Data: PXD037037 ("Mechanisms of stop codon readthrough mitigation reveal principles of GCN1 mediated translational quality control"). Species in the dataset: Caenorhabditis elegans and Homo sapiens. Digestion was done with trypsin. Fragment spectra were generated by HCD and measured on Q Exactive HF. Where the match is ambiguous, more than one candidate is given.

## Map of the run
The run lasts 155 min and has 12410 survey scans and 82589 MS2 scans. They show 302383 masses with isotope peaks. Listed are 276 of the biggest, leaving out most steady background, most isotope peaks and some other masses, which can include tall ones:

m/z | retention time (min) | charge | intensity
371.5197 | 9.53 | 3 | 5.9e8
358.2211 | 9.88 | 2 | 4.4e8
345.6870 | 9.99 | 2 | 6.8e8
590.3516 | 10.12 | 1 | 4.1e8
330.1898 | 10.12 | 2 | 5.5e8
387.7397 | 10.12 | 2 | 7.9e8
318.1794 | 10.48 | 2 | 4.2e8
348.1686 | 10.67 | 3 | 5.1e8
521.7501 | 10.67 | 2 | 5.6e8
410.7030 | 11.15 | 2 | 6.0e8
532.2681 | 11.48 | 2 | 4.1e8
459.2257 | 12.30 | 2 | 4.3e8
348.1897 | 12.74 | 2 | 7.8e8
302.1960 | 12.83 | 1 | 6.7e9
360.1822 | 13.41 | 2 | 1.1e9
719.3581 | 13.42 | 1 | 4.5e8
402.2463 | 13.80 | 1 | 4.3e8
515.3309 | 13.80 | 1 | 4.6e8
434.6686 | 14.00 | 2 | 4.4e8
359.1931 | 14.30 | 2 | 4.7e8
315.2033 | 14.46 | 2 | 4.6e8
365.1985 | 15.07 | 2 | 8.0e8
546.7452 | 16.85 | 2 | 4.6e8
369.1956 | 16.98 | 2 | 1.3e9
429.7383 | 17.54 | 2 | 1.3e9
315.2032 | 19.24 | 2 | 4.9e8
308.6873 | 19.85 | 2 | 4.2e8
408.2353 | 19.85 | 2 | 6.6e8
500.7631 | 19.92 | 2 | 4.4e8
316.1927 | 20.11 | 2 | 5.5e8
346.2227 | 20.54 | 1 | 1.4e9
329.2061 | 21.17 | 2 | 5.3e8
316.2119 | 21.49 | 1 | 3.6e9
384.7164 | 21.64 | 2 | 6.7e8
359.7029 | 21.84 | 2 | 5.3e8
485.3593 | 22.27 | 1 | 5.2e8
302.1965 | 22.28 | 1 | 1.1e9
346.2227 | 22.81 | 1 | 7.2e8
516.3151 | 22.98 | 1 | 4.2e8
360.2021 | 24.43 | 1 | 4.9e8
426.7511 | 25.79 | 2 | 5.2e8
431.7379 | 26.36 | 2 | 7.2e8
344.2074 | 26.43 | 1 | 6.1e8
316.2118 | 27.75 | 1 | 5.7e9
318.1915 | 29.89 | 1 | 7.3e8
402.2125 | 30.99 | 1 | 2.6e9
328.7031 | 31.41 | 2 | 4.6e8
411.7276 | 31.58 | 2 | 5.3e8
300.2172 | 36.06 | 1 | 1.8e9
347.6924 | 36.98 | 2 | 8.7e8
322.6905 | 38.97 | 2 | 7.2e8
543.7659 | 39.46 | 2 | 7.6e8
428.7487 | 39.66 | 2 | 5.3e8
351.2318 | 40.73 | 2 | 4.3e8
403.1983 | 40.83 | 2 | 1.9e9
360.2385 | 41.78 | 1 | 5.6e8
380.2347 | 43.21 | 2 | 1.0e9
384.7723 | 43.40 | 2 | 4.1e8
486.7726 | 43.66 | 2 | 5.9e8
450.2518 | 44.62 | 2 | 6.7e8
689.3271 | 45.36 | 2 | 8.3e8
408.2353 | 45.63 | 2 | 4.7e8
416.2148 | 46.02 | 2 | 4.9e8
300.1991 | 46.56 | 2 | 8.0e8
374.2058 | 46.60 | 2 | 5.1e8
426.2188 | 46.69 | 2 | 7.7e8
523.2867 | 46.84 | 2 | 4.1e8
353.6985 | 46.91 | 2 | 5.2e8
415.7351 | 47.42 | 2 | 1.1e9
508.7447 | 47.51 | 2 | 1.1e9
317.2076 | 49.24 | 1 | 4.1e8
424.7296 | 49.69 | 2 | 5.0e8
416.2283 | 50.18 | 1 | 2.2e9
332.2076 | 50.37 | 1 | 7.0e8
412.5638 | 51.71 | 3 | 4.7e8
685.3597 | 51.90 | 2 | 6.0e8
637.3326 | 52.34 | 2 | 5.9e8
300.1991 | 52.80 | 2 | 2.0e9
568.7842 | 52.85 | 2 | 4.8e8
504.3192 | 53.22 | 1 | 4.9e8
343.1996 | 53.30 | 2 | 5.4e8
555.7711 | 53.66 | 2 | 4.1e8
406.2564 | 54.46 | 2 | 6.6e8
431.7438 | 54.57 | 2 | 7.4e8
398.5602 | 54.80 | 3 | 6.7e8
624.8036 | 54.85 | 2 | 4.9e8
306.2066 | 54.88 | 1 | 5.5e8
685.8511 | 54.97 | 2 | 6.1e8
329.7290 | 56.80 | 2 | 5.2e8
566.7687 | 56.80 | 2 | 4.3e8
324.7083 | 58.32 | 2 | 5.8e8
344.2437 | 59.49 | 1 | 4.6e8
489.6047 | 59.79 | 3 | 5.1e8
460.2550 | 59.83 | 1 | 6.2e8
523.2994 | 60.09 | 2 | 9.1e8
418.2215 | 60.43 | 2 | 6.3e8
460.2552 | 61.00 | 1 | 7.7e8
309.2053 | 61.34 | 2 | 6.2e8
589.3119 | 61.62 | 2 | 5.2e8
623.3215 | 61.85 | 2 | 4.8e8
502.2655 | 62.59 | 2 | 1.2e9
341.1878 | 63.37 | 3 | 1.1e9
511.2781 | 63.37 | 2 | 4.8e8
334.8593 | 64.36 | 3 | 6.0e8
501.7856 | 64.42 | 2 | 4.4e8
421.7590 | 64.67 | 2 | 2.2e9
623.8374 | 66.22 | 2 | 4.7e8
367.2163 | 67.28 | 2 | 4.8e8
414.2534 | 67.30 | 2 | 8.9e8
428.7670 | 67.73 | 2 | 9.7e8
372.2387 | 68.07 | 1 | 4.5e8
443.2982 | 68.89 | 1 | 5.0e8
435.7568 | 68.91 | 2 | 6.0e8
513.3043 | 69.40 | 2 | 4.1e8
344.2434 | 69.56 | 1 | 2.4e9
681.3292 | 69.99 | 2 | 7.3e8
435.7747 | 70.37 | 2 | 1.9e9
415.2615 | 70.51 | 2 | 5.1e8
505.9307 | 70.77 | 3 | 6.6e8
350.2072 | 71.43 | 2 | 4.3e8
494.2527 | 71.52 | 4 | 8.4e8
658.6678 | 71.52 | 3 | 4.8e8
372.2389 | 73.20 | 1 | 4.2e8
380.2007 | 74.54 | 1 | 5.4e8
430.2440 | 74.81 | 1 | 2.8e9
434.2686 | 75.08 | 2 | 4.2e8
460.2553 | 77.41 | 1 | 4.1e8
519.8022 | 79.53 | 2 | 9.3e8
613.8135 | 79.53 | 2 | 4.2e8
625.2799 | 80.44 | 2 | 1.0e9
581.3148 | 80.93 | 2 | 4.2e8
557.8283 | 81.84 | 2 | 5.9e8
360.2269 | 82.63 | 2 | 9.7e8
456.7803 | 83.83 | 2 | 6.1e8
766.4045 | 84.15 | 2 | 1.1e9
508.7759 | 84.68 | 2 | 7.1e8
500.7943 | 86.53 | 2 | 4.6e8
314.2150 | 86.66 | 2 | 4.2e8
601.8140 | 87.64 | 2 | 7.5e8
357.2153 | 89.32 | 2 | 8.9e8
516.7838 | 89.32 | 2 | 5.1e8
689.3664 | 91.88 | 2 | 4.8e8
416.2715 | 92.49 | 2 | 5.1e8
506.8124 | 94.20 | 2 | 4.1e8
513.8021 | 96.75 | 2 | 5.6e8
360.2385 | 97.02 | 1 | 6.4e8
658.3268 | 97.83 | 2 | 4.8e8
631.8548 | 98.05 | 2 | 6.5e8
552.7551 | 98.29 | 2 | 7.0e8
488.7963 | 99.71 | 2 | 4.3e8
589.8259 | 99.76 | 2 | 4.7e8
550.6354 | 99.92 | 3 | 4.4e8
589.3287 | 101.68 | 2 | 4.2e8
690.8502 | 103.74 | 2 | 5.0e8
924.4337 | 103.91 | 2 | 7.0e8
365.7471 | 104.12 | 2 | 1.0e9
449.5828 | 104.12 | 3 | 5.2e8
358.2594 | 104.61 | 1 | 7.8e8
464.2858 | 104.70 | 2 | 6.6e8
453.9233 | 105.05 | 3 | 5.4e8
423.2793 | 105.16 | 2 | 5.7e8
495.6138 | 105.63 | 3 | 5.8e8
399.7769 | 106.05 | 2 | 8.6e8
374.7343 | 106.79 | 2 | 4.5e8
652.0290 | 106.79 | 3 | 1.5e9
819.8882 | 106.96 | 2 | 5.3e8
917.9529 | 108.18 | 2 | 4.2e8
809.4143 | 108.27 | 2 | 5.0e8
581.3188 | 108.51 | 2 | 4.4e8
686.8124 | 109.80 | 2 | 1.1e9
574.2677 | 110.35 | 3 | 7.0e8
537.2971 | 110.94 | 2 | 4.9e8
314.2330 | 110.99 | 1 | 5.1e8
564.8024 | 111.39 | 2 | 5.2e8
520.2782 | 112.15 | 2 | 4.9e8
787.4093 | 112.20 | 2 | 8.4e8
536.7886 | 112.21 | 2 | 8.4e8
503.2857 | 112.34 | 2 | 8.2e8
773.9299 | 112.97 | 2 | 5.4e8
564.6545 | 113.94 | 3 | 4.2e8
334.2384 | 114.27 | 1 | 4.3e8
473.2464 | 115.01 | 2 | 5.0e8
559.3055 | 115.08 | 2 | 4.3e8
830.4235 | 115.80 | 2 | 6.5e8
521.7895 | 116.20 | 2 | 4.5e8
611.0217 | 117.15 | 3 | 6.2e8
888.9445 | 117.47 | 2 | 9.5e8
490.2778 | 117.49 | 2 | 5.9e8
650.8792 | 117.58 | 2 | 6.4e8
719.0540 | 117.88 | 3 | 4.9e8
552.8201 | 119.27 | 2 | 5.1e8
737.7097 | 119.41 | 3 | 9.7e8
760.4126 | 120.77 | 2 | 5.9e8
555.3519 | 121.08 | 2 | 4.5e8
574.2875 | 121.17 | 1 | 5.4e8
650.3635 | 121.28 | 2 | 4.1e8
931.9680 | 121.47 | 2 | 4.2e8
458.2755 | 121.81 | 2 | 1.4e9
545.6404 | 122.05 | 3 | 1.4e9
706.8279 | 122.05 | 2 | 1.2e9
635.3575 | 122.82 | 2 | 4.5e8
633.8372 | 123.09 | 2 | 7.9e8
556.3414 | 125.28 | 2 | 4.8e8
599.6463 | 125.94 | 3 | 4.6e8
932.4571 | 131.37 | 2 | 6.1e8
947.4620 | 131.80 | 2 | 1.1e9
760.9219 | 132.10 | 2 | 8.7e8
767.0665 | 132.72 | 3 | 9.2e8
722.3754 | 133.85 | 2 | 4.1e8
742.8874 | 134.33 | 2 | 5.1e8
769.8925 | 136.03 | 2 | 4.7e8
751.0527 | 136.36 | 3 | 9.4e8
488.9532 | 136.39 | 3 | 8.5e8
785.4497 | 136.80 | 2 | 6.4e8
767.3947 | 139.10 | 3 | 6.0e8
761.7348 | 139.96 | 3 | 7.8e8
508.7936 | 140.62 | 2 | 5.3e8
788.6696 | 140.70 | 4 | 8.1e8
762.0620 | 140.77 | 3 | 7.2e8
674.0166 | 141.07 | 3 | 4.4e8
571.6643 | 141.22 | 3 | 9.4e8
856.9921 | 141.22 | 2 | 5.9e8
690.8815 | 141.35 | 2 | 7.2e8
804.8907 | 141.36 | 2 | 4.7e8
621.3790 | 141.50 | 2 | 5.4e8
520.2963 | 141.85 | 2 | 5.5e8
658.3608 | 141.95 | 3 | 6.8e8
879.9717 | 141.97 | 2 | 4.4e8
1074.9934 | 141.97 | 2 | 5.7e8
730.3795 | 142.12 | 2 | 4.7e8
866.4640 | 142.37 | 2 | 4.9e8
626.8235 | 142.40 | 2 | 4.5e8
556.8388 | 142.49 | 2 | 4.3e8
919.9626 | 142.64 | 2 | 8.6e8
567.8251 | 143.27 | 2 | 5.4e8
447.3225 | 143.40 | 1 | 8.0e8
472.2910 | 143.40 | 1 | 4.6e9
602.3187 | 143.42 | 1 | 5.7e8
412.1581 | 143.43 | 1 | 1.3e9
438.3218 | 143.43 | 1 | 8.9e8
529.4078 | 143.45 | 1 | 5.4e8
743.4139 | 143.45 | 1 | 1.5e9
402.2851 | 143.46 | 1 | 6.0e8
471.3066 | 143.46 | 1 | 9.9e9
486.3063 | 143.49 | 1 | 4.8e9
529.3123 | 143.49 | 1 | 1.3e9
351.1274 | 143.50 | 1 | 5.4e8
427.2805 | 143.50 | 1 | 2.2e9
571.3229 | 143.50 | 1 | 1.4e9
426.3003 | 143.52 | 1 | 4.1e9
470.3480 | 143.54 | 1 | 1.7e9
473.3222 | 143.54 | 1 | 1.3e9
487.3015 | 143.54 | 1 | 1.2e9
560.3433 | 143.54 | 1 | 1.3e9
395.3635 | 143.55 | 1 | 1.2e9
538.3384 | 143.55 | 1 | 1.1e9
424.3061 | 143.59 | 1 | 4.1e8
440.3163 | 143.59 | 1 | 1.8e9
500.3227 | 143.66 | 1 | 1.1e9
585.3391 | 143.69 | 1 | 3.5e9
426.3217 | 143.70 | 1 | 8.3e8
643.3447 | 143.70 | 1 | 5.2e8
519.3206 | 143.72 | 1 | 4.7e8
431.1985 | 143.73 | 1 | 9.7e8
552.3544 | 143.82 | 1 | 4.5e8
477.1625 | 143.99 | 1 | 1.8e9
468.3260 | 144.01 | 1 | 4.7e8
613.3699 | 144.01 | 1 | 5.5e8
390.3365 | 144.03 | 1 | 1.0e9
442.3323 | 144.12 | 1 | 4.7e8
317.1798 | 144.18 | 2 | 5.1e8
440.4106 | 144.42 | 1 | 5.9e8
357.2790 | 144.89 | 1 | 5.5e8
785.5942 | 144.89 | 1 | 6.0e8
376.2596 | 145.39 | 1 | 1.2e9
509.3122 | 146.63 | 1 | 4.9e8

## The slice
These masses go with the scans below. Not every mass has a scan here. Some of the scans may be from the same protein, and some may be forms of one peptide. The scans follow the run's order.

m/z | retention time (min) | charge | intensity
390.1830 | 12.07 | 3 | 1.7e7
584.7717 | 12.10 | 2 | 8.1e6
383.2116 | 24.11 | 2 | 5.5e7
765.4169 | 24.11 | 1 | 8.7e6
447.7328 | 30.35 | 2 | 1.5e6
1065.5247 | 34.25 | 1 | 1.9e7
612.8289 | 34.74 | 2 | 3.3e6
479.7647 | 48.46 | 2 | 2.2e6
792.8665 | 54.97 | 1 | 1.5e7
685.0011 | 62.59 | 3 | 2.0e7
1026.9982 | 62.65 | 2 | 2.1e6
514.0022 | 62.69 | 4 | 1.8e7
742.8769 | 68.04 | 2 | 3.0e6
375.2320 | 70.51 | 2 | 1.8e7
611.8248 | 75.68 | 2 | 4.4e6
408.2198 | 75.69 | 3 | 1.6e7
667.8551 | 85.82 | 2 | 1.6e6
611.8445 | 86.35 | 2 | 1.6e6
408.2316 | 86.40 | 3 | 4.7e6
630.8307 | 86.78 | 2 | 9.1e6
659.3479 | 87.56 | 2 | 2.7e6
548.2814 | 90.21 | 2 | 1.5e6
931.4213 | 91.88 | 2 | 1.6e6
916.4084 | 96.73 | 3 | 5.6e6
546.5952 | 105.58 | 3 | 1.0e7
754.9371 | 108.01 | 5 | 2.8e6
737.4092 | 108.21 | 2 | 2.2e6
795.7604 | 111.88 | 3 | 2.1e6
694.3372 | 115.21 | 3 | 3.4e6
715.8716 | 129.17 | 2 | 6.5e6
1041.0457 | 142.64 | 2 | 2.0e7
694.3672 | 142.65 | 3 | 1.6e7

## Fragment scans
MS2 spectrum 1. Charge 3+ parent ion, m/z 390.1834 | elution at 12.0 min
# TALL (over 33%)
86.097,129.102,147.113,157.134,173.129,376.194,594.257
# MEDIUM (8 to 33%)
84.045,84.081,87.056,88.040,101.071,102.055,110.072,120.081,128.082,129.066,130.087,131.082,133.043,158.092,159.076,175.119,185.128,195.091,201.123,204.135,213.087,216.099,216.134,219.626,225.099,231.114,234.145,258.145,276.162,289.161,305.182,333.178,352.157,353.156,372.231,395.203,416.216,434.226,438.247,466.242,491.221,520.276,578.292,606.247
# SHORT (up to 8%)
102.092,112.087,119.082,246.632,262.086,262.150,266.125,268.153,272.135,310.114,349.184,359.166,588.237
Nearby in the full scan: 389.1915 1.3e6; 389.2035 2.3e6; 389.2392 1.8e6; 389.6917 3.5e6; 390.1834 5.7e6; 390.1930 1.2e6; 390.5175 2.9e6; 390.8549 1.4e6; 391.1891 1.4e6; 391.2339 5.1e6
Likeliest peptide: LSHGAPDDSNR
Assignment confidence: firm
From: Extracellular superoxide dismutase [Cu-Zn] (sod-4, P34461)
Fragment annotation:
m/z 175.119: y1
m/z 289.161: y2
m/z 376.194: y3
m/z 491.221: y4
m/z 606.247: y5
m/z 352.157: y6^2+
m/z 201.123: b2
m/z 395.203: b4
m/z 466.242: b5
m/z 158.092: y1-NH3
m/z 272.135: y2-NH3
m/z 359.166: y3-NH3
m/z 588.237: y5-H2O
m/z 173.129: a2
m/z 438.247: a5
m/z 266.125: int. HGA
m/z 353.156: int. SHGA
m/z 86.097: immonium L/I
m/z 87.056: immonium N
m/z 88.040: immonium D
m/z 110.072: immonium H
m/z 112.087: immonium R-NH3

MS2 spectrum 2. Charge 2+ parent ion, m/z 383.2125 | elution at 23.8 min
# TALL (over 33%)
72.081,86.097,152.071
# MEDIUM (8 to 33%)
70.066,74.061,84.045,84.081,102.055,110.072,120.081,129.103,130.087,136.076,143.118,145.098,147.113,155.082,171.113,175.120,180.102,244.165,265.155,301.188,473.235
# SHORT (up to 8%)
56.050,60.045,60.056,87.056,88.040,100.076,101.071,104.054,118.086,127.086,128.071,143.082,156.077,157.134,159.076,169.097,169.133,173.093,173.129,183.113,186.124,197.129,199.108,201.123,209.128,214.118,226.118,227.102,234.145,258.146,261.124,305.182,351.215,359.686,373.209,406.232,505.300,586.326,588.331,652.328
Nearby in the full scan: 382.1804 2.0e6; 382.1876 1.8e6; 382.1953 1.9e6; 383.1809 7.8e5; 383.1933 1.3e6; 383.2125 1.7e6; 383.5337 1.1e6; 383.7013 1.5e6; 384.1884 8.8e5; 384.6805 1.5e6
Likeliest peptide: LM(+15.99)VTASK
Assignment confidence: good
From: Histidine triad nucleotide-binding protein 1 (hint-1, P53795)
Fragment annotation:
m/z 147.113: y1
m/z 234.145: y2
m/z 305.182: y3
m/z 406.232: y4
m/z 505.300: y5
m/z 652.328: y6
m/z 261.124: b2
m/z 129.103: y1-H2O
m/z 130.087: y1-NH3
m/z 197.129: b2-CH4SO
m/z 351.215: p-CH4SO^2+
m/z 60.045: immonium S
m/z 72.081: immonium V
m/z 74.061: immonium T
m/z 84.081: immonium K-NH3
m/z 86.097: immonium L/I
m/z 104.054: immonium M

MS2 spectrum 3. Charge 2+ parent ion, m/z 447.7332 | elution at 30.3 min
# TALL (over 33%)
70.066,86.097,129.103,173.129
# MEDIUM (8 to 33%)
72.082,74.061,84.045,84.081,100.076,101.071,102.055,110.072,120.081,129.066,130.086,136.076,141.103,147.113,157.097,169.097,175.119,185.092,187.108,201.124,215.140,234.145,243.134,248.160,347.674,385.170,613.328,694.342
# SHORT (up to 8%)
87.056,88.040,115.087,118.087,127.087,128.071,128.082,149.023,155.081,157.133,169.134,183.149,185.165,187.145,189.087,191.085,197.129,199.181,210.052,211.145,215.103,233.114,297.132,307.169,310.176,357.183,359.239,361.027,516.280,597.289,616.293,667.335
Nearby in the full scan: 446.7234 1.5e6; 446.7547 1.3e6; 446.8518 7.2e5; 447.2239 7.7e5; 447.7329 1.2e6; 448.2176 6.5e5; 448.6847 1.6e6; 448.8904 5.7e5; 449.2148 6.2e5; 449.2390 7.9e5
Likeliest peptide: TVPGTEYK
Assignment confidence: good
From: Large ribosomal subunit protein mL46 (mrpl-46, C0VXV6)
Fragment annotation:
m/z 147.113: y1
m/z 310.176: y2
m/z 597.289: y5
m/z 694.342: y6
m/z 347.674: y6^2+
m/z 201.124: b2
m/z 129.103: y1-H2O
m/z 130.086: y1-NH3
m/z 74.061: a1
m/z 173.129: a2
m/z 385.170: int. PGTE
m/z 70.066: immonium P
m/z 72.082: immonium V
m/z 84.045: immonium E-H2O
m/z 84.081: immonium K-NH3
m/z 102.055: immonium E
m/z 136.076: immonium Y

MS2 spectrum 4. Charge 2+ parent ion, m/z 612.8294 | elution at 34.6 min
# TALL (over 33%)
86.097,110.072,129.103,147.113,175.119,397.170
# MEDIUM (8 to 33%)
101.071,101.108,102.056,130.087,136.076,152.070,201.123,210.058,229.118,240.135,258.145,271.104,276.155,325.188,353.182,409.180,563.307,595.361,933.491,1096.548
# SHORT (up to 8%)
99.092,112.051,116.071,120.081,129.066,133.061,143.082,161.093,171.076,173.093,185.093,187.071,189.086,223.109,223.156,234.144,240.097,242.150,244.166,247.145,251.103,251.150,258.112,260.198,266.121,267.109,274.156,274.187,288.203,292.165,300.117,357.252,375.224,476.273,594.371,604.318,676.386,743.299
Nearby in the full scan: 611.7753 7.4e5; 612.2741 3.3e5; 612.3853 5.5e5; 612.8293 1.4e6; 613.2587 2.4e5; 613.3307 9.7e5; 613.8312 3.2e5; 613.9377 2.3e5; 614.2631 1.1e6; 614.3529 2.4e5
Likeliest peptide: KYEQLSTVEK
Assignment confidence: firm
From: DUF19 domain-containing protein (CELE_D1086.11, C6KRN4)
Fragment annotation:
m/z 147.113: y1
m/z 276.155: y2
m/z 375.224: y3
m/z 476.273: y4
m/z 563.307: y5
m/z 676.386: y6
m/z 933.491: y8
m/z 1096.548: y9
m/z 292.165: b2
m/z 129.103: y1-H2O
m/z 130.087: y1-NH3
m/z 258.145: y2-H2O
m/z 274.156: b2-H2O
m/z 101.108: a1
m/z 604.318: p-NH3^2+
m/z 86.097: immonium L/I
m/z 101.071: immonium Q
m/z 102.056: immonium E
m/z 136.076: immonium Y

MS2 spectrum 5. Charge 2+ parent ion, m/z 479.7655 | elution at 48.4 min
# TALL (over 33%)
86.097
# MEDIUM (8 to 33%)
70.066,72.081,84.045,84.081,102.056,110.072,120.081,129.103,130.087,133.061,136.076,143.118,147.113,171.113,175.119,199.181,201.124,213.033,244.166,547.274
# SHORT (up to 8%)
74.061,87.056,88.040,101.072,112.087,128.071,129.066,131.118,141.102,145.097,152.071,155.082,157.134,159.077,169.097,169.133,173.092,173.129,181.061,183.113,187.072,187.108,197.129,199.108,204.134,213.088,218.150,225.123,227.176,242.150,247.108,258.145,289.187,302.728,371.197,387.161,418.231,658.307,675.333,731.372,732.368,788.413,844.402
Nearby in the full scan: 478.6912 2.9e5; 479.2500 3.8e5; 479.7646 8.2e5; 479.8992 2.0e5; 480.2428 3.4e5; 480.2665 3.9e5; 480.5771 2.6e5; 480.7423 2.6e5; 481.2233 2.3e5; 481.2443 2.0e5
Likeliest peptide: GLLQEEAAK
Assignment confidence: firm
From: RING-type domain-containing protein (rcs-1, A8WFJ8)
Fragment annotation:
m/z 147.113: y1
m/z 218.150: y2
m/z 289.187: y3
m/z 418.231: y4
m/z 547.274: y5
m/z 675.333: y6
m/z 788.413: y7
m/z 171.113: b2
m/z 129.103: y1-H2O
m/z 130.087: y1-NH3
m/z 201.124: y2-NH3
m/z 658.307: y6-NH3
m/z 143.118: a2
m/z 199.181: int. LL-CO
m/z 227.176: int. LL
m/z 242.150: int. LQ
m/z 84.045: immonium E-H2O
m/z 84.081: immonium K-NH3
m/z 86.097: immonium L/I
m/z 101.072: immonium Q
m/z 102.056: immonium E

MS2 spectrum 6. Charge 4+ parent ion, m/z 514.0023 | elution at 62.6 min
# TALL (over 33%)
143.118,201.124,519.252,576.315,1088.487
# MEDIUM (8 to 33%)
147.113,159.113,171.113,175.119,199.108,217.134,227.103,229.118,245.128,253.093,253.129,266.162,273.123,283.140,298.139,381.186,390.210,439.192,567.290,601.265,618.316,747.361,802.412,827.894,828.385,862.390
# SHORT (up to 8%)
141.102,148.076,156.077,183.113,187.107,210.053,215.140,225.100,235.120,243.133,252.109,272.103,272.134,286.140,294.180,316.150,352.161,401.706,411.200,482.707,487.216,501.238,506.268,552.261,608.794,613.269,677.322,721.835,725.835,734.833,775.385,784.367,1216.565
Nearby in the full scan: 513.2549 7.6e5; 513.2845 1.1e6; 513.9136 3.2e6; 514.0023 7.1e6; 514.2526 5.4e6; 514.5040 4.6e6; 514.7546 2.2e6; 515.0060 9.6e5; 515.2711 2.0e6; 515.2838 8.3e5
Likeliest peptide: AVDLSVDHKPEDEVETNR
Assignment confidence: firm
From: Protein phosphatase ppm-1.G (ppm-1.G, P49595)
Fragment annotation:
m/z 175.119: y1
m/z 390.210: y3
m/z 519.252: y4
m/z 618.316: y5
m/z 747.361: y6
m/z 862.390: y7
m/z 1088.487: y9
m/z 608.794: y10^2+
m/z 677.322: y11^2+
m/z 734.833: y12^2+
m/z 784.367: y13^2+
m/z 827.894: y14^2+
m/z 552.261: y14^3+
m/z 171.113: b2
m/z 286.140: b3
m/z 272.134: y2-NH3
m/z 501.238: y4-H2O
m/z 487.216: y8-H2O^2+
m/z 725.835: y12-H2O^2+
m/z 143.118: a2
m/z 159.113: int. SV-CO
m/z 183.113: int. LS-H2O
m/z 187.107: int. SV
m/z 199.108: int. PE-CO
m/z 201.124: int. LS
m/z 225.100: int. DH-CO
m/z 227.103: int. PE
m/z 229.118: int. DL
m/z 253.093: int. DH
m/z 266.162: int. HK
m/z 298.139: int. DLS-H2O
m/z 316.150: int. DLS
m/z 352.161: int. VDH
m/z 381.186: int. DHK
m/z 439.192: int. SVDH

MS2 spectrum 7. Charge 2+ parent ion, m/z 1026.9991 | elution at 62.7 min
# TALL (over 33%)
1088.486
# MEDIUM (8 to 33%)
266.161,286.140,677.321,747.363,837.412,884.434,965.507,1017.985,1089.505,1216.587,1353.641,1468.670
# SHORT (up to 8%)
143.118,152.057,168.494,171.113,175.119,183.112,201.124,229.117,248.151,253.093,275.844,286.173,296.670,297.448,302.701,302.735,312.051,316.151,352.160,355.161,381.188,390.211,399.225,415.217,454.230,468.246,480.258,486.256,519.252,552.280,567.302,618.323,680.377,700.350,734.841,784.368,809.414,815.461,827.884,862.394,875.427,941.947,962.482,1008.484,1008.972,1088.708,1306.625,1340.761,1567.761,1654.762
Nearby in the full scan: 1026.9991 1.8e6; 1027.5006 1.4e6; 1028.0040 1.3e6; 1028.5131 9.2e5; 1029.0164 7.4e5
Same neutral mass as scan 6, at another charge and at about the same time. The peaks in common include scan 6's y5, y6, y7, y9, y11^2+, y12^2+, y13^2+ and y14^2+.
Likeliest peptide: AVDLSVDHKPEDEVETNR
Assignment confidence: firm
From: Protein phosphatase ppm-1.G (ppm-1.G, P49595)
Fragment annotation:
m/z 175.119: y1
m/z 390.211: y3
m/z 519.252: y4
m/z 618.323: y5
m/z 747.363: y6
m/z 862.394: y7
m/z 1088.486: y9
m/z 1216.587: y10
m/z 1353.641: y11
m/z 677.321: y11^2+
m/z 1468.670: y12
m/z 734.841: y12^2+
m/z 1567.761: y13
m/z 784.368: y13^2+
m/z 1654.762: y14
m/z 827.884: y14^2+
m/z 884.434: y15^2+
m/z 941.947: y16^2+
m/z 171.113: b2
m/z 286.140: b3
m/z 399.225: b4
m/z 486.256: b5
m/z 700.350: b7
m/z 837.412: b8
m/z 965.507: b9
m/z 1306.625: b12
m/z 875.427: y15-H2O^2+
m/z 468.246: b5-H2O
m/z 143.118: a2
m/z 809.414: a8
m/z 1017.985: p-H2O^2+
m/z 183.112: int. LS-H2O
m/z 201.124: int. LS
m/z 229.117: int. DL
m/z 253.093: int. DH
m/z 266.161: int. HK
m/z 316.151: int. DLS
m/z 352.160: int. VDH
m/z 381.188: int. DHK
m/z 415.217: int. VDLS
m/z 480.258: int. VDHK

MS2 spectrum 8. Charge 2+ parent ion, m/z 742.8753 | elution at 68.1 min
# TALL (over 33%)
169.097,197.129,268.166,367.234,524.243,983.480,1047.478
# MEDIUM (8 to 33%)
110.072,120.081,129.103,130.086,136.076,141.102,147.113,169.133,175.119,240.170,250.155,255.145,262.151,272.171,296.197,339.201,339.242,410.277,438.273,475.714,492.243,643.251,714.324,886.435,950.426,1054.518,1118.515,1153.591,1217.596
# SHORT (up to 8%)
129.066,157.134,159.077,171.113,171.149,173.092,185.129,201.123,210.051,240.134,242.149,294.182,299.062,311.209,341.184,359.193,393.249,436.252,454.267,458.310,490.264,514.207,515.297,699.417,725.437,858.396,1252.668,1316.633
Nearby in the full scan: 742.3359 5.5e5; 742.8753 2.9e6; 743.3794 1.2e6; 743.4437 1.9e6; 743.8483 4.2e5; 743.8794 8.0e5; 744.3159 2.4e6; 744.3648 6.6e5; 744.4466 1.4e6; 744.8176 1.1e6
Likeliest peptide: APVVAPPM(+15.99)SEVESR
Assignment confidence: firm
From: Large ribosomal subunit protein mL46 (mrpl-46, C0VXV6)
Fragment annotation:
m/z 175.119: y1
m/z 262.151: y2
m/z 490.264: y4
m/z 950.426: y8
m/z 475.714: y8^2+
m/z 1047.478: y9
m/z 524.243: y9^2+
m/z 1118.515: y10
m/z 169.097: b2
m/z 268.166: b3
m/z 367.234: b4
m/z 438.273: b5
m/z 983.480: y9-CH4SO
m/z 492.243: y9-CH4SO^2+
m/z 1054.518: y10-CH4SO
m/z 1153.591: y11-CH4SO
m/z 250.155: b3-H2O
m/z 141.102: a2
m/z 240.170: a3
m/z 339.242: a4
m/z 410.277: a5
m/z 169.133: int. PV-CO
m/z 171.113: int. VA
m/z 197.129: int. PV
m/z 296.197: int. PVV

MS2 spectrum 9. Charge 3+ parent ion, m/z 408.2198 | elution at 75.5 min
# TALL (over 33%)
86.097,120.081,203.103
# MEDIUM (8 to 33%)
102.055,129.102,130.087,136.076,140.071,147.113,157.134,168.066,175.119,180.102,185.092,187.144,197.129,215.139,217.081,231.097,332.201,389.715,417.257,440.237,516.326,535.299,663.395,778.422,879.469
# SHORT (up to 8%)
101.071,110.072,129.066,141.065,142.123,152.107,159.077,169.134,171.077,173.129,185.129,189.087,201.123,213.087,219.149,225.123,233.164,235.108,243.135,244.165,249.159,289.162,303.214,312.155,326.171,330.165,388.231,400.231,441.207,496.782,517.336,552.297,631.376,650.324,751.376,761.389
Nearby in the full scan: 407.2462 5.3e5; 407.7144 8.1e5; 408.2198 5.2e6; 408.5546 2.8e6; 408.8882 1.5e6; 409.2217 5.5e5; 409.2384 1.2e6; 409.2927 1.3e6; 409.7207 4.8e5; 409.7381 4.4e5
Likeliest peptide: TELTDFVNRK
Assignment confidence: firm
From: Saposin B-type domain-containing protein (spp-27, A0A2C9C3X7)
Fragment annotation:
m/z 147.113: y1
m/z 303.214: y2
m/z 417.257: y3
m/z 516.326: y4
m/z 663.395: y5
m/z 332.201: y5^2+
m/z 778.422: y6
m/z 389.715: y6^2+
m/z 879.469: y7
m/z 440.237: y7^2+
m/z 496.782: y8^2+
m/z 231.097: b2
m/z 129.102: y1-H2O
m/z 130.087: y1-NH3
m/z 400.231: y3-NH3
m/z 761.389: y6-NH3
m/z 552.297: y9-H2O^2+
m/z 213.087: b2-H2O
m/z 326.171: b3-H2O
m/z 203.103: a2
m/z 187.144: int. LT-CO
m/z 189.087: int. TD-CO
m/z 197.129: int. LT-H2O
m/z 215.139: int. LT
m/z 217.081: int. TD
m/z 225.123: int. EL-H2O
m/z 243.135: int. EL
m/z 312.155: int. LTD-H2O
m/z 330.165: int. LTD
m/z 86.097: immonium L/I
m/z 102.055: immonium E
m/z 120.081: immonium F

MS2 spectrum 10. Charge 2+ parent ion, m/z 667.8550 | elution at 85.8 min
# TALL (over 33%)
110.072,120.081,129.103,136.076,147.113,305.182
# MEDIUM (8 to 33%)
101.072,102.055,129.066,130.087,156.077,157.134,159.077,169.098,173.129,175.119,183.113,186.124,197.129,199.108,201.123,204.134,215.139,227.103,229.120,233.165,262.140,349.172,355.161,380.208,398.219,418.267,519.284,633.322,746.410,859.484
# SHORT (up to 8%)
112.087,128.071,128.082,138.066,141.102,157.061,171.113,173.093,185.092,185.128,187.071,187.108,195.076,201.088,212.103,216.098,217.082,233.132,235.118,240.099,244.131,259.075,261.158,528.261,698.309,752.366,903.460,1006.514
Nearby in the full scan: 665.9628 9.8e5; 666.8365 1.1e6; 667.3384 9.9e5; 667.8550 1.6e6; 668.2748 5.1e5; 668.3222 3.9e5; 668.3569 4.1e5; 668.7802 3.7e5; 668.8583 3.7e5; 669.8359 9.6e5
Likeliest peptide: LSQM(+15.99)LINGISDK
Assignment confidence: firm
From: cysteine desulfurase (nfs-1, O61741)
Fragment annotation:
m/z 147.113: y1
m/z 262.140: y2
m/z 349.172: y3
m/z 519.284: y5
m/z 633.322: y6
m/z 746.410: y7
m/z 859.484: y8
m/z 1006.514: y9
m/z 201.123: b2
m/z 129.103: y1-H2O
m/z 130.087: y1-NH3
m/z 244.131: y2-H2O
m/z 183.113: b2-H2O
m/z 173.129: a2
m/z 101.072: immonium Q

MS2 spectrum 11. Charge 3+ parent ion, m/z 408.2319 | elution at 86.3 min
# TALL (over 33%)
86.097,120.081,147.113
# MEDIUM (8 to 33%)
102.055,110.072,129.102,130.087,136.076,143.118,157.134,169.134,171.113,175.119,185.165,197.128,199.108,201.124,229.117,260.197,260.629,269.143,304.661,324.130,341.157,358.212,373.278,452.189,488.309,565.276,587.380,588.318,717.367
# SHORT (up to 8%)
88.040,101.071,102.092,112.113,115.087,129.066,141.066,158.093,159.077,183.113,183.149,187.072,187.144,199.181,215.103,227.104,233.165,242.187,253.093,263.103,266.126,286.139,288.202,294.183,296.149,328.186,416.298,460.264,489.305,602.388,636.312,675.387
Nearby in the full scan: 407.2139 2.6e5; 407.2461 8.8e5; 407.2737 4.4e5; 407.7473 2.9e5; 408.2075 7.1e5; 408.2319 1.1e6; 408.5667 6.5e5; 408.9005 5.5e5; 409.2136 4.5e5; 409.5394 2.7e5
Likeliest peptide: ADHQIAVDILK
Assignment confidence: firm
From: Sex-regulated protein janus-B (phip-1, P90861)
Fragment annotation:
m/z 147.113: y1
m/z 260.197: y2
m/z 373.278: y3
m/z 187.144: y3^2+
m/z 488.309: y4
m/z 587.380: y5
m/z 187.072: b2
m/z 324.130: b3
m/z 452.189: b4
m/z 565.276: b5
m/z 636.312: b6
m/z 129.102: y1-H2O
m/z 130.087: y1-NH3
m/z 242.187: y2-H2O
m/z 717.367: b7-H2O
m/z 159.077: a2
m/z 143.118: int. AV-CO
m/z 171.113: int. AV
m/z 201.124: int. DI-CO
m/z 215.103: int. VD
m/z 229.117: int. DI
m/z 253.093: int. DH
m/z 266.126: int. HQ
m/z 286.139: int. AVD
m/z 328.186: int. VDI
m/z 86.097: immonium L/I
m/z 88.040: immonium D
m/z 101.071: immonium Q
m/z 110.072: immonium H

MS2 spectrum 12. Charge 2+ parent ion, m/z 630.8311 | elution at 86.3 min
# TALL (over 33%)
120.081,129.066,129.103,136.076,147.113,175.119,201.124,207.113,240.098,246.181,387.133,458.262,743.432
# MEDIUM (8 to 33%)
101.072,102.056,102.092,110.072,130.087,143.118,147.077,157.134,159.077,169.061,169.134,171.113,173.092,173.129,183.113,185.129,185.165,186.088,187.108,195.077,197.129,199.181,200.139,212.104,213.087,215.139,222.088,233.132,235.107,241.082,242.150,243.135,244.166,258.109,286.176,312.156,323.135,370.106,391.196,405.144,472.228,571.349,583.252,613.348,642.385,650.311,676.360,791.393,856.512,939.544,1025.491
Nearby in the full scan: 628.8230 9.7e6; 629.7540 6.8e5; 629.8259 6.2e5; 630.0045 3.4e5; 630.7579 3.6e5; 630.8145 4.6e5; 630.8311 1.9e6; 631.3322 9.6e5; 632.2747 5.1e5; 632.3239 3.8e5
Likeliest peptide: EQM(+15.99)ITALPDVK
Assignment confidence: firm
From: Protein phosphatase ppm-1.G (ppm-1.G, P49595)
Fragment annotation:
m/z 147.113: y1
m/z 246.181: y2
m/z 458.262: y4
m/z 571.349: y5
m/z 286.176: y5^2+
m/z 642.385: y6
m/z 743.432: y7
m/z 856.512: y8
m/z 258.109: b2
m/z 405.144: b3
m/z 129.103: y1-H2O
m/z 130.087: y1-NH3
m/z 240.098: b2-H2O
m/z 241.082: b2-NH3
m/z 387.133: b3-H2O
m/z 102.056: a1
m/z 312.156: int. PDV
m/z 101.072: immonium Q

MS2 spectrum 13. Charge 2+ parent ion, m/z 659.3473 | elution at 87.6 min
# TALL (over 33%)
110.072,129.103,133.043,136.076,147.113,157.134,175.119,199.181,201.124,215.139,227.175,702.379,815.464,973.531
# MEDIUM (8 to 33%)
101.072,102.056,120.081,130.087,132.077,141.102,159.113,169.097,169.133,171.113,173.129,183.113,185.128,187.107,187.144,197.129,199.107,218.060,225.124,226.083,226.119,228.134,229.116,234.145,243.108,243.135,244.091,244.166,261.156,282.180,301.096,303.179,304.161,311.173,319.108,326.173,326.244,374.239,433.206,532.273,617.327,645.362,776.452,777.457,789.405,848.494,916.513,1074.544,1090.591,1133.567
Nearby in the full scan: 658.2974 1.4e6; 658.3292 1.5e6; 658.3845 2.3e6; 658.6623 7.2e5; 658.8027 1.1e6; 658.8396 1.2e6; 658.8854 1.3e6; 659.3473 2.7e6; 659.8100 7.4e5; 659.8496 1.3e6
Likeliest peptide: LAC(+57.02)GTIGIVEER
Assignment confidence: firm
From: a variant or close relative of Extracellular superoxide dismutase [Cu-Zn] (sod-4, P34461)
Fragment annotation:
m/z 175.119: y1
m/z 304.161: y2
m/z 433.206: y3
m/z 532.273: y4
m/z 645.362: y5
m/z 702.379: y6
m/z 815.464: y7
m/z 916.513: y8
m/z 973.531: y9
m/z 1133.567: y10
m/z 185.128: b2
m/z 157.134: a2
m/z 301.096: int. C(+57.02)GT-H2O
m/z 319.108: int. C(+57.02)GT
m/z 102.056: immonium E
m/z 133.043: immonium C(cam)

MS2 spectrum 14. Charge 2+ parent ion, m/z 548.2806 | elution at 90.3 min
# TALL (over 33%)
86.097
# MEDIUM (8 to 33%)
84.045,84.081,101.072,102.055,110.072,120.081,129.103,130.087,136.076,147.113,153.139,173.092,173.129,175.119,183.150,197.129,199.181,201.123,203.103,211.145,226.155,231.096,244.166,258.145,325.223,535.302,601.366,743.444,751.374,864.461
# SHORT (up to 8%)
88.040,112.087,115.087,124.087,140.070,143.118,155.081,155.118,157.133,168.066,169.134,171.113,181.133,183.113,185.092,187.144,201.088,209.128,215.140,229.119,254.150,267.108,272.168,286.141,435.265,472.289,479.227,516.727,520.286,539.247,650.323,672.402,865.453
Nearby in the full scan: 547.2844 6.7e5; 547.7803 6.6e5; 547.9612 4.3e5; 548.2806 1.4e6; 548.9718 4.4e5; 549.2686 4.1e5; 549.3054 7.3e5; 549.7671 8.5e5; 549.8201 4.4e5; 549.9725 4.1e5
Likeliest peptide: TELTDFVNR as its M+1 isotope
Assignment confidence: good
From: Saposin B-type domain-containing protein (spp-27, A0A2C9C3X7)
Fragment annotation:
m/z 175.119: y1
m/z 535.302: y4
m/z 650.323: y5
m/z 751.374: y6
m/z 864.461: y7
m/z 231.096: b2
m/z 203.103: a2
m/z 84.045: immonium E-H2O
m/z 86.097: immonium L/I
m/z 88.040: immonium D
m/z 102.055: immonium E
m/z 112.087: immonium R-NH3
m/z 120.081: immonium F

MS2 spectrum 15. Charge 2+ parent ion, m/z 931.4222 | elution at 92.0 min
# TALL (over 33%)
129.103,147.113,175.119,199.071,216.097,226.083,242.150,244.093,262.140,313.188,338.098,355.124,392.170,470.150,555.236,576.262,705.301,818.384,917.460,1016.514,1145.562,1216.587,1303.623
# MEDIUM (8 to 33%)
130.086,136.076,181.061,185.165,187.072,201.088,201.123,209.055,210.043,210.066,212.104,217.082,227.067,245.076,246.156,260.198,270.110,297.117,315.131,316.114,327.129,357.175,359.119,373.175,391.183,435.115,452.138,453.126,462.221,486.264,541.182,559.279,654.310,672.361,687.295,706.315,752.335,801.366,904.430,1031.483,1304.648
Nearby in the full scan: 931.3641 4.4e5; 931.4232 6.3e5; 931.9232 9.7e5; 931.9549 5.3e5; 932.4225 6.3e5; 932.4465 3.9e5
Likeliest peptide: ENEDASAEVVIENAEDK
Assignment confidence: firm
From: Protein phosphatase ppm-1.G (ppm-1.G, P49595)
Fragment annotation:
m/z 147.113: y1
m/z 262.140: y2
m/z 391.183: y3
m/z 462.221: y4
m/z 576.262: y5
m/z 705.301: y6
m/z 818.384: y7
m/z 917.460: y8
m/z 1016.514: y9
m/z 1145.562: y10
m/z 1216.587: y11
m/z 1303.623: y12
m/z 244.093: b2
m/z 129.103: y1-H2O
m/z 130.086: y1-NH3
m/z 373.175: y3-H2O
m/z 687.295: y6-H2O
m/z 801.366: y7-NH3
m/z 226.083: b2-H2O
m/z 227.067: b2-NH3
m/z 355.124: b3-H2O
m/z 470.150: b4-H2O
m/z 541.182: b5-H2O
m/z 216.097: a2
m/z 187.072: int. DA
m/z 201.088: int. AE
m/z 217.082: int. ED-CO
m/z 245.076: int. ED
m/z 297.117: int. ENA-H2O
m/z 315.131: int. ENA
m/z 316.114: int. EDA
m/z 357.175: int. IEN
m/z 359.119: int. NED

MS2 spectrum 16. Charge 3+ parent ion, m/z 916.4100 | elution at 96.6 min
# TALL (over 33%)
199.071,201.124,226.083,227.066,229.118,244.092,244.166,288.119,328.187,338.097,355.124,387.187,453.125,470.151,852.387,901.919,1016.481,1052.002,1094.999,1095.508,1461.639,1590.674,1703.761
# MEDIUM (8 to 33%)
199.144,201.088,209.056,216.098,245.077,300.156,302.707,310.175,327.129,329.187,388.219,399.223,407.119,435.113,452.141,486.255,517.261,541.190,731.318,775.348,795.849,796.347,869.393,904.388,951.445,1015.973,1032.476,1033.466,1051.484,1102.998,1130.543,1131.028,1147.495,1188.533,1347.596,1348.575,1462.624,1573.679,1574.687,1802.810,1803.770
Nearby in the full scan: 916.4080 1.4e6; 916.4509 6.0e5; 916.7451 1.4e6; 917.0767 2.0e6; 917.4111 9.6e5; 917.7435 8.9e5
Relative to scan 15, this peptide measures about 885.38 Da heavier. Recurring here: that scan's b2. Moved by the same mass: scan 15's y1 to 1032.476 (y9 here), y2 to 1147.495 (y10 here), y4 to 1347.596 (y12 here), y5 to 1461.639 (y13 here), y6 to 1590.674 (y14 here).
Likeliest peptide: ENEDASAEVVIENAEDKEEEEGSPK
Assignment confidence: firm
From: Protein phosphatase ppm-1.G (ppm-1.G, P49595)
Fragment annotation:
m/z 244.166: y2
m/z 388.219: y4
m/z 517.261: y5
m/z 775.348: y7
m/z 904.388: y8
m/z 1032.476: y9
m/z 1147.495: y10
m/z 1347.596: y12
m/z 1461.639: y13
m/z 731.318: y13^2+
m/z 1590.674: y14
m/z 795.849: y14^2+
m/z 1703.761: y15
m/z 852.387: y15^2+
m/z 1802.810: y16
m/z 901.919: y16^2+
m/z 951.445: y17^2+
m/z 1015.973: y18^2+
m/z 1051.484: y19^2+
m/z 1094.999: y20^2+
m/z 1130.543: y21^2+
m/z 244.092: b2
m/z 1573.679: y14-NH3
m/z 226.083: b2-H2O
m/z 227.066: b2-NH3
m/z 355.124: b3-H2O
m/z 470.151: b4-H2O
m/z 541.190: b5-H2O
m/z 216.098: a2
m/z 199.144: int. VV
m/z 201.088: int. AE
m/z 201.124: int. EV-CO
m/z 229.118: int. EV
m/z 245.077: int. ED
m/z 288.119: int. SAE
m/z 300.156: int. AEV
m/z 310.175: int. EVV-H2O
m/z 328.187: int. EVV
m/z 387.187: int. KEE
m/z 399.223: int. AEVV
m/z 796.347: y14^2+ isotope
m/z 1016.481: y18^2+ isotope
m/z 1095.508: y20^2+ isotope
m/z 1574.687: y14-NH3 isotope

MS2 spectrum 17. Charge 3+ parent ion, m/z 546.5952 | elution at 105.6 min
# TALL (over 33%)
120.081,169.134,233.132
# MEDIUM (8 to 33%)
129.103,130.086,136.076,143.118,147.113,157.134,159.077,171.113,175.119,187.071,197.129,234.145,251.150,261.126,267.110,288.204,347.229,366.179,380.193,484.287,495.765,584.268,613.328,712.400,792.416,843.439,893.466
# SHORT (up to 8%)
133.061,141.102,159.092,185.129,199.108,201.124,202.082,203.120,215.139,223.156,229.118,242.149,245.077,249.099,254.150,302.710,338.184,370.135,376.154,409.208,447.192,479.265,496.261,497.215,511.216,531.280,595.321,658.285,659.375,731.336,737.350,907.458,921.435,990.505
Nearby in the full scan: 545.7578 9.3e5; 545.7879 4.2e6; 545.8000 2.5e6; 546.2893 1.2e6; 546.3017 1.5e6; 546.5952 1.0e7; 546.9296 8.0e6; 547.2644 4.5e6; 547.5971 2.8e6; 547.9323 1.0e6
Likeliest peptide: M(+15.99)IDASNFMVEHLSK
Assignment confidence: firm
From: Mitochondrial import inner membrane translocase subunit Tim8 (ddp-1, Q9N408)
Fragment annotation:
m/z 147.113: y1
m/z 234.145: y2
m/z 347.229: y3
m/z 484.287: y4
m/z 613.328: y5
m/z 712.400: y6
m/z 843.439: y7
m/z 990.505: y8
m/z 261.126: b2
m/z 376.154: b3
m/z 447.192: b4
m/z 129.103: y1-H2O
m/z 130.086: y1-NH3
m/z 595.321: y5-H2O
m/z 737.350: y13-NH3^2+
m/z 197.129: b2-CH4SO
m/z 584.268: b6-CH4SO
m/z 731.336: b7-CH4SO
m/z 233.132: a2
m/z 159.077: int. AS
m/z 187.071: int. DA
m/z 201.124: int. LS
m/z 202.082: int. SN
m/z 223.156: int. HL-CO
m/z 229.118: int. ID
m/z 249.099: int. EH-H2O
m/z 251.150: int. HL
m/z 267.110: int. EH
m/z 338.184: int. HLS
m/z 366.179: int. VEH
m/z 380.193: int. EHL
m/z 479.265: int. VEHL
m/z 497.215: int. MVEH
m/z 120.081: immonium F

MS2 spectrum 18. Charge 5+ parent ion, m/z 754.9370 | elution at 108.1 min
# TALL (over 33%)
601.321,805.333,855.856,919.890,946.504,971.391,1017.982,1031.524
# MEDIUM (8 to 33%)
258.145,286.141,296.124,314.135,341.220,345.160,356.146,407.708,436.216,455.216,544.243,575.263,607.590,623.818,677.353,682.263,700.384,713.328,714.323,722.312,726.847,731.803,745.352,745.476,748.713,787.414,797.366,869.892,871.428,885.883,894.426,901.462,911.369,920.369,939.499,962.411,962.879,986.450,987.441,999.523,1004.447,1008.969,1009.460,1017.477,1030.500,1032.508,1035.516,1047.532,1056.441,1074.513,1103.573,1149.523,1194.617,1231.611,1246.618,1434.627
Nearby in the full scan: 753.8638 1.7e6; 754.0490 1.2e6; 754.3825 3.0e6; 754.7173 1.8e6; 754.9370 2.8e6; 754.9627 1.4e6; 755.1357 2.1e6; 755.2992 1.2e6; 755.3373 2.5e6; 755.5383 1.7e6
Likeliest peptide: VNQEDAHNC(+57.02)VVDLHTDWHM(+15.99)FGVYDGHGGTEVSK as its M+1 isotope
Assignment confidence: tentative
Alternative assignments: VNQEDAHNC(+57.02)VVDLHTDW(+15.99)HMFGVYDGHGGTEVSK as its M+1 isotope (speculative)
The site of the modification is ambiguous.
From: Protein phosphatase ppm-1.G (ppm-1.G, P49595), if the peptide is right
Fragment annotation (top candidate):
m/z 677.353: y7
m/z 407.708: y8^2+
m/z 871.428: y9
m/z 436.216: y9^2+
m/z 986.450: y10
m/z 1149.523: y11
m/z 575.263: y11^2+
m/z 726.847: y14^2+
m/z 797.366: y8-NH3

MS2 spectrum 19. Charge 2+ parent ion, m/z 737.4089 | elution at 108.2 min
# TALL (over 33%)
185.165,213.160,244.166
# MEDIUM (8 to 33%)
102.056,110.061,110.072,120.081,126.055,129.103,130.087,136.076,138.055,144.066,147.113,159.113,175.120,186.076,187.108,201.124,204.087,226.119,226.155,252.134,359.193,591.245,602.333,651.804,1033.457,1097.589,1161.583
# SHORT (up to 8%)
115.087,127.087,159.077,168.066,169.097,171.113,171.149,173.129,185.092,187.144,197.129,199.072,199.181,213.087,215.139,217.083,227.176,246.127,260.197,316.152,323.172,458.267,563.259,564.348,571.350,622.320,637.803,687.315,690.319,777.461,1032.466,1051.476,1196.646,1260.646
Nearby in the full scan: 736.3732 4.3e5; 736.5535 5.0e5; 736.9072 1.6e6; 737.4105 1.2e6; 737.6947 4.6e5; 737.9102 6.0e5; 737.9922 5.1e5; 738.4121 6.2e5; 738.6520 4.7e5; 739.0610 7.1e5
Likeliest peptide: IVVSEM(+15.99)NLIVDPK as its M+1 isotope
Assignment confidence: firm
From: Zinc finger protein ztf-7 (ztf-7, Q20448)
Fragment annotation:
m/z 147.113: y1
m/z 244.166: y2
m/z 359.193: y3
m/z 458.267: y4
m/z 571.350: y5
m/z 1161.583: y10
m/z 1260.646: y11
m/z 213.160: b2
m/z 129.103: y1-H2O
m/z 130.087: y1-NH3
m/z 226.155: y2-H2O
m/z 1196.646: y11-CH4SO
m/z 622.320: y11-NH3^2+
m/z 1097.589: b10-NH3
m/z 185.165: a2
m/z 316.152: int. VSE
m/z 102.056: immonium E

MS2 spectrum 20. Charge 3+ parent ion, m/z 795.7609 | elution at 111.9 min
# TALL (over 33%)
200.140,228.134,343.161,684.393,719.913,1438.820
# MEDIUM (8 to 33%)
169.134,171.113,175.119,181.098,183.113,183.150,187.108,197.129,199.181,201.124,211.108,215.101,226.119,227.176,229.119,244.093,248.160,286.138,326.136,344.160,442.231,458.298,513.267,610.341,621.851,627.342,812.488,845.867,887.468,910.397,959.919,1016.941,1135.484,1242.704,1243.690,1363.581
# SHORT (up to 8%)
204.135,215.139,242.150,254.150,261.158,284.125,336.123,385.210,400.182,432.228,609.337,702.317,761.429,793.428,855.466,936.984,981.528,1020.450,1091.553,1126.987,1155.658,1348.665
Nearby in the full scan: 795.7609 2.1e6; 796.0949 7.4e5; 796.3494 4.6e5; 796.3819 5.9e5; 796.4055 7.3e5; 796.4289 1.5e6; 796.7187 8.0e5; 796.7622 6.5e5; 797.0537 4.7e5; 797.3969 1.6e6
Likeliest peptide: NIDVAVTSM(+15.99)PVSTEIKPEPITK
Assignment confidence: firm
From: 4Fe-4S ferredoxin-type domain-containing protein (cid-1, Q09409)
Fragment annotation:
m/z 248.160: y2
m/z 458.298: y4
m/z 684.393: y6
m/z 812.488: y7
m/z 1155.658: y10
m/z 1242.704: y11
m/z 621.851: y11^2+
m/z 1438.820: y13
m/z 719.913: y13^2+
m/z 793.428: y14^2+
m/z 887.468: y16^2+
m/z 228.134: b2
m/z 343.161: b3
m/z 442.231: b4
m/z 513.267: b5
m/z 761.429: y14-CH4SO^2+
m/z 855.466: y16-CH4SO^2+
m/z 211.108: b2-NH3
m/z 326.136: b3-NH3
m/z 200.140: a2
m/z 169.134: int. PV-CO
m/z 171.113: int. VA
m/z 183.113: int. VT-H2O
m/z 187.108: int. VS
m/z 197.129: int. PV
m/z 201.124: int. VT
m/z 215.101: int. DV
m/z 215.139: int. IT
m/z 229.119: int. ID
m/z 286.138: int. DVA
m/z 336.123: int. TSM(+15.99)
m/z 385.210: int. DVAV

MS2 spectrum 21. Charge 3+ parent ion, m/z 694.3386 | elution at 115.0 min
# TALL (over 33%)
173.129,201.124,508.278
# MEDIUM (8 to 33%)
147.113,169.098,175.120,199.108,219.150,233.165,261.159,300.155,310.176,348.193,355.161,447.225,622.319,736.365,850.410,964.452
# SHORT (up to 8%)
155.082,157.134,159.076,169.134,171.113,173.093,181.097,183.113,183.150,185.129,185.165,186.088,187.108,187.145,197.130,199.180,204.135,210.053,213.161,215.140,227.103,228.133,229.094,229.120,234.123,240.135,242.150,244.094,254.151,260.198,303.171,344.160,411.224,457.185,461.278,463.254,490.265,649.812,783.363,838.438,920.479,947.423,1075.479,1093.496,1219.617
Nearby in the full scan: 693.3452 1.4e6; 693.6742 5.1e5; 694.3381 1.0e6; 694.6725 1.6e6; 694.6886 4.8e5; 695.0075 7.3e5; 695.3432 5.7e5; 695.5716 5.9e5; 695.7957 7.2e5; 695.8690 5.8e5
Likeliest peptide: SIFLADINNENNNNPTYK
Assignment confidence: firm
From: Palmitoyl-protein thioesterase 1 (ppt-1, Q20390)
Fragment annotation:
m/z 147.113: y1
m/z 310.176: y2
m/z 411.224: y3
m/z 508.278: y4
m/z 622.319: y5
m/z 736.365: y6
m/z 850.410: y7
m/z 964.452: y8
m/z 1093.496: y9
m/z 201.124: b2
m/z 348.193: b3
m/z 461.278: b4
m/z 490.265: y4-H2O
m/z 947.423: y8-NH3
m/z 1075.479: y9-H2O
m/z 183.113: b2-H2O
m/z 173.129: a2
m/z 157.134: int. LA-CO
m/z 171.113: int. PT-CO
m/z 181.097: int. PT-H2O
m/z 185.129: int. LA
m/z 199.108: int. PT
m/z 228.133: int. IN
m/z 229.094: int. NN
m/z 229.120: int. DI
m/z 233.165: int. IF-CO
m/z 244.094: int. NE
m/z 261.159: int. IF
m/z 300.155: int. LAD
m/z 447.225: int. FLAD

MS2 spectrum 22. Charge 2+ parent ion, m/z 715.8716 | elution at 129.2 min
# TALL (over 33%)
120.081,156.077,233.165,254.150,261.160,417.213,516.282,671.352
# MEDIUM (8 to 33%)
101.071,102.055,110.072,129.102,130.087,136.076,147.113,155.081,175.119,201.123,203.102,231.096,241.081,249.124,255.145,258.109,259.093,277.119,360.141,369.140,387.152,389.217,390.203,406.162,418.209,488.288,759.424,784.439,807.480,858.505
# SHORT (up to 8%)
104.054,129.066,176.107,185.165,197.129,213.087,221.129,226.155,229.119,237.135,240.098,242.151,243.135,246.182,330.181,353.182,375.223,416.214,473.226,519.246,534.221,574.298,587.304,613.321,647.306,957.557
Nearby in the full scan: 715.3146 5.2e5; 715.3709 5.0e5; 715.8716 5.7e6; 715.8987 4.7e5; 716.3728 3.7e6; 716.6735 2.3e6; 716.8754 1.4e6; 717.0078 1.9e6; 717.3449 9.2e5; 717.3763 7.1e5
Likeliest peptide: LFEEQIPGVYVH
Assignment confidence: firm
From: Palmitoyl-protein thioesterase 1 (ppt-1, Q20390)
Fragment annotation:
m/z 156.077: y1
m/z 255.145: y2
m/z 418.209: y3
m/z 574.298: y5
m/z 671.352: y6
m/z 784.439: y7
m/z 261.160: b2
m/z 390.203: b3
m/z 519.246: b4
m/z 647.306: b5
m/z 237.135: y2-H2O
m/z 233.165: a2
m/z 155.081: int. PG
m/z 231.096: int. EE-CO
m/z 240.098: int. EQ-H2O
m/z 241.081: int. EE-H2O
m/z 242.151: int. QI
m/z 249.124: int. FE-CO
m/z 254.150: int. PGV
m/z 258.109: int. EQ
m/z 259.093: int. EE
m/z 277.119: int. FE
m/z 369.140: int. EEQ-H2O
m/z 387.152: int. EEQ
m/z 406.162: int. FEE
m/z 417.213: int. PGVY
m/z 516.282: int. PGVYV
m/z 534.221: int. FEEQ
m/z 101.071: immonium Q
m/z 102.055: immonium E
m/z 110.072: immonium H
m/z 120.081: immonium F
m/z 136.076: immonium Y

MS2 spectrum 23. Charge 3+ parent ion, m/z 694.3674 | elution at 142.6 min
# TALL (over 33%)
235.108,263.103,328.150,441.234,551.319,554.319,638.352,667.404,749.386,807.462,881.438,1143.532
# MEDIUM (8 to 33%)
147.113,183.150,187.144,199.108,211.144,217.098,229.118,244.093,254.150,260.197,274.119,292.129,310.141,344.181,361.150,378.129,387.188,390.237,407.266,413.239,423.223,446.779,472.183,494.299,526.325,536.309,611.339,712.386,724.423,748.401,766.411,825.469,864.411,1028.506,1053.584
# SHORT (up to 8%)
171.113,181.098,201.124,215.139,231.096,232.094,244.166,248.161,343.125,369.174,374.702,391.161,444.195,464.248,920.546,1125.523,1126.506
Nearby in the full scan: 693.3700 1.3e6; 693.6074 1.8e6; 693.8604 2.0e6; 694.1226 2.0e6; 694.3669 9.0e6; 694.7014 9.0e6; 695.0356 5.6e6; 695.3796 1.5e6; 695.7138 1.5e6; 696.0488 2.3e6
Likeliest peptide: IPTELIGTIDFDQSGSFLK
Assignment confidence: firm
From: Extracellular superoxide dismutase [Cu-Zn] (sod-4, P34461)
Fragment annotation:
m/z 147.113: y1
m/z 260.197: y2
m/z 407.266: y3
m/z 494.299: y4
m/z 551.319: y5
m/z 638.352: y6
m/z 766.411: y7
m/z 881.438: y8
m/z 1028.506: y9
m/z 1143.532: y10
m/z 211.144: b2
m/z 441.234: b4
m/z 554.319: b5
m/z 667.404: b6
m/z 724.423: b7
m/z 825.469: b8
m/z 1053.584: b10
m/z 390.237: y3-NH3
m/z 748.401: y7-H2O
m/z 749.386: y7-NH3
m/z 374.702: y7-H2O^2+
m/z 864.411: y8-NH3
m/z 1125.523: y10-H2O
m/z 1126.506: y10-NH3
m/z 423.223: b4-H2O
m/z 536.309: b5-H2O
m/z 807.462: b8-H2O
m/z 920.546: b9-H2O
m/z 183.150: a2
m/z 413.239: a4
m/z 526.325: a5
m/z 171.113: int. IG
m/z 181.098: int. PT-H2O
m/z 187.144: int. TI-CO
m/z 199.108: int. PT
m/z 201.124: int. ID-CO
m/z 215.139: int. TI
m/z 217.098: int. SF-H2O
m/z 229.118: int. ID
m/z 231.096: int. TE
m/z 232.094: int. SGS
m/z 235.108: int. SF
m/z 244.093: int. DQ
m/z 263.103: int. DF
m/z 274.119: int. GSF-H2O
m/z 292.129: int. GSF
m/z 310.141: int. PTE-H2O
m/z 328.150: int. PTE
m/z 344.181: int. TEL
m/z 378.129: int. DFD
m/z 387.188: int. GTID
m/z 391.161: int. FDQ
m/z 611.339: int. PTELIG

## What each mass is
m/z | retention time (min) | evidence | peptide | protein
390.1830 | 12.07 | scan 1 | LSHGAPDDSNR | sod-4
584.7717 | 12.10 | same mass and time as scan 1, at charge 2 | LSHGAPDDSNR | sod-4
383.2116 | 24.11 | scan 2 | LM(+15.99)VTASK | hint-1
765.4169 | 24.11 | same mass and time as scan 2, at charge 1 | LM(+15.99)VTASK | hint-1
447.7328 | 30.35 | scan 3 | TVPGTEYK | mrpl-46
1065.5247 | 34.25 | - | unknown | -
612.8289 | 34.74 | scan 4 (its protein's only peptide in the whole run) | KYEQLSTVEK | DUF19 domain-containing protein (C6KRN4) (rests on one peptide)
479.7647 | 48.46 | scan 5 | GLLQEEAAK | rcs-1
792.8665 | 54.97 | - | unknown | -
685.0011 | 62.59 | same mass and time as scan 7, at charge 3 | AVDLSVDHKPEDEVETNR | ppm-1.G
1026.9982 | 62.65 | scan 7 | AVDLSVDHKPEDEVETNR | ppm-1.G
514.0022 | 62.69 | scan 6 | AVDLSVDHKPEDEVETNR | ppm-1.G
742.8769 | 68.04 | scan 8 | APVVAPPM(+15.99)SEVESR | mrpl-46
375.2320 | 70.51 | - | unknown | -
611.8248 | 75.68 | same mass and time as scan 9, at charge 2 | TELTDFVNRK | spp-27
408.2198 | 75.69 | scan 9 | TELTDFVNRK | spp-27
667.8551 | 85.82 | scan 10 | LSQM(+15.99)LINGISDK | nfs-1
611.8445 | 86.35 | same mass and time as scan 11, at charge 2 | ADHQIAVDILK | phip-1
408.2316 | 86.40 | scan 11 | ADHQIAVDILK | phip-1
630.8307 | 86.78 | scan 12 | EQM(+15.99)ITALPDVK | ppm-1.G
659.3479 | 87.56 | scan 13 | LAC(+57.02)GTIGIVEER | a variant or close relative of sod-4
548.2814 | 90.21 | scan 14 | TELTDFVNR as its M+1 isotope | spp-27
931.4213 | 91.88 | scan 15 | ENEDASAEVVIENAEDK | ppm-1.G
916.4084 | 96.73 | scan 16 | ENEDASAEVVIENAEDKEEEEGSPK | ppm-1.G
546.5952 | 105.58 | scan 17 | M(+15.99)IDASNFMVEHLSK | ddp-1
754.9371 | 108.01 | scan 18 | VNQEDAHNC(+57.02)VVDLHTDWHM(+15.99)FGVYDGHGGTEVSK as its M+1 isotope (only a guess) | ppm-1.G, if the peptide is right
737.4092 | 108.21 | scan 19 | IVVSEM(+15.99)NLIVDPK as its M+1 isotope | ztf-7
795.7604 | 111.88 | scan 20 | NIDVAVTSM(+15.99)PVSTEIKPEPITK | cid-1
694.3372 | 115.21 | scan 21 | SIFLADINNENNNNPTYK | ppt-1
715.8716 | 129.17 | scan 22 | LFEEQIPGVYVH | ppt-1
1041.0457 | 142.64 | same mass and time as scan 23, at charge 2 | IPTELIGTIDFDQSGSFLK | sod-4
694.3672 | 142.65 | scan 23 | IPTELIGTIDFDQSGSFLK | sod-4

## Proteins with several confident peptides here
- Scans 1, 13 and 23: 3 peptides of Extracellular superoxide dismutase [Cu-Zn] (sod-4, P34461) or of its close relatives.
- Scans 3 and 8: 2 peptides of Large ribosomal subunit protein mL46 (mrpl-46, C0VXV6). These scans cover residues 30-43 and 249-256 of its 265 residues.
- Scans 6, 7, 12, 15 and 16: 4 peptides of Protein phosphatase ppm-1.G (ppm-1.G, P49595). These scans cover residues 197-221, 347-364 and 402-412 of its 491 residues. Scan 18 may belong here too.
- Scans 9 and 14: 2 peptides of Saposin B-type domain-containing protein (spp-27, A0A2C9C3X7). These scans cover residues 54-63 of its 110 residues.
- Scans 21 and 22: 2 peptides of Palmitoyl-protein thioesterase 1 (ppt-1, Q20390). These scans cover residues 49-60 and 190-207 of its 298 residues.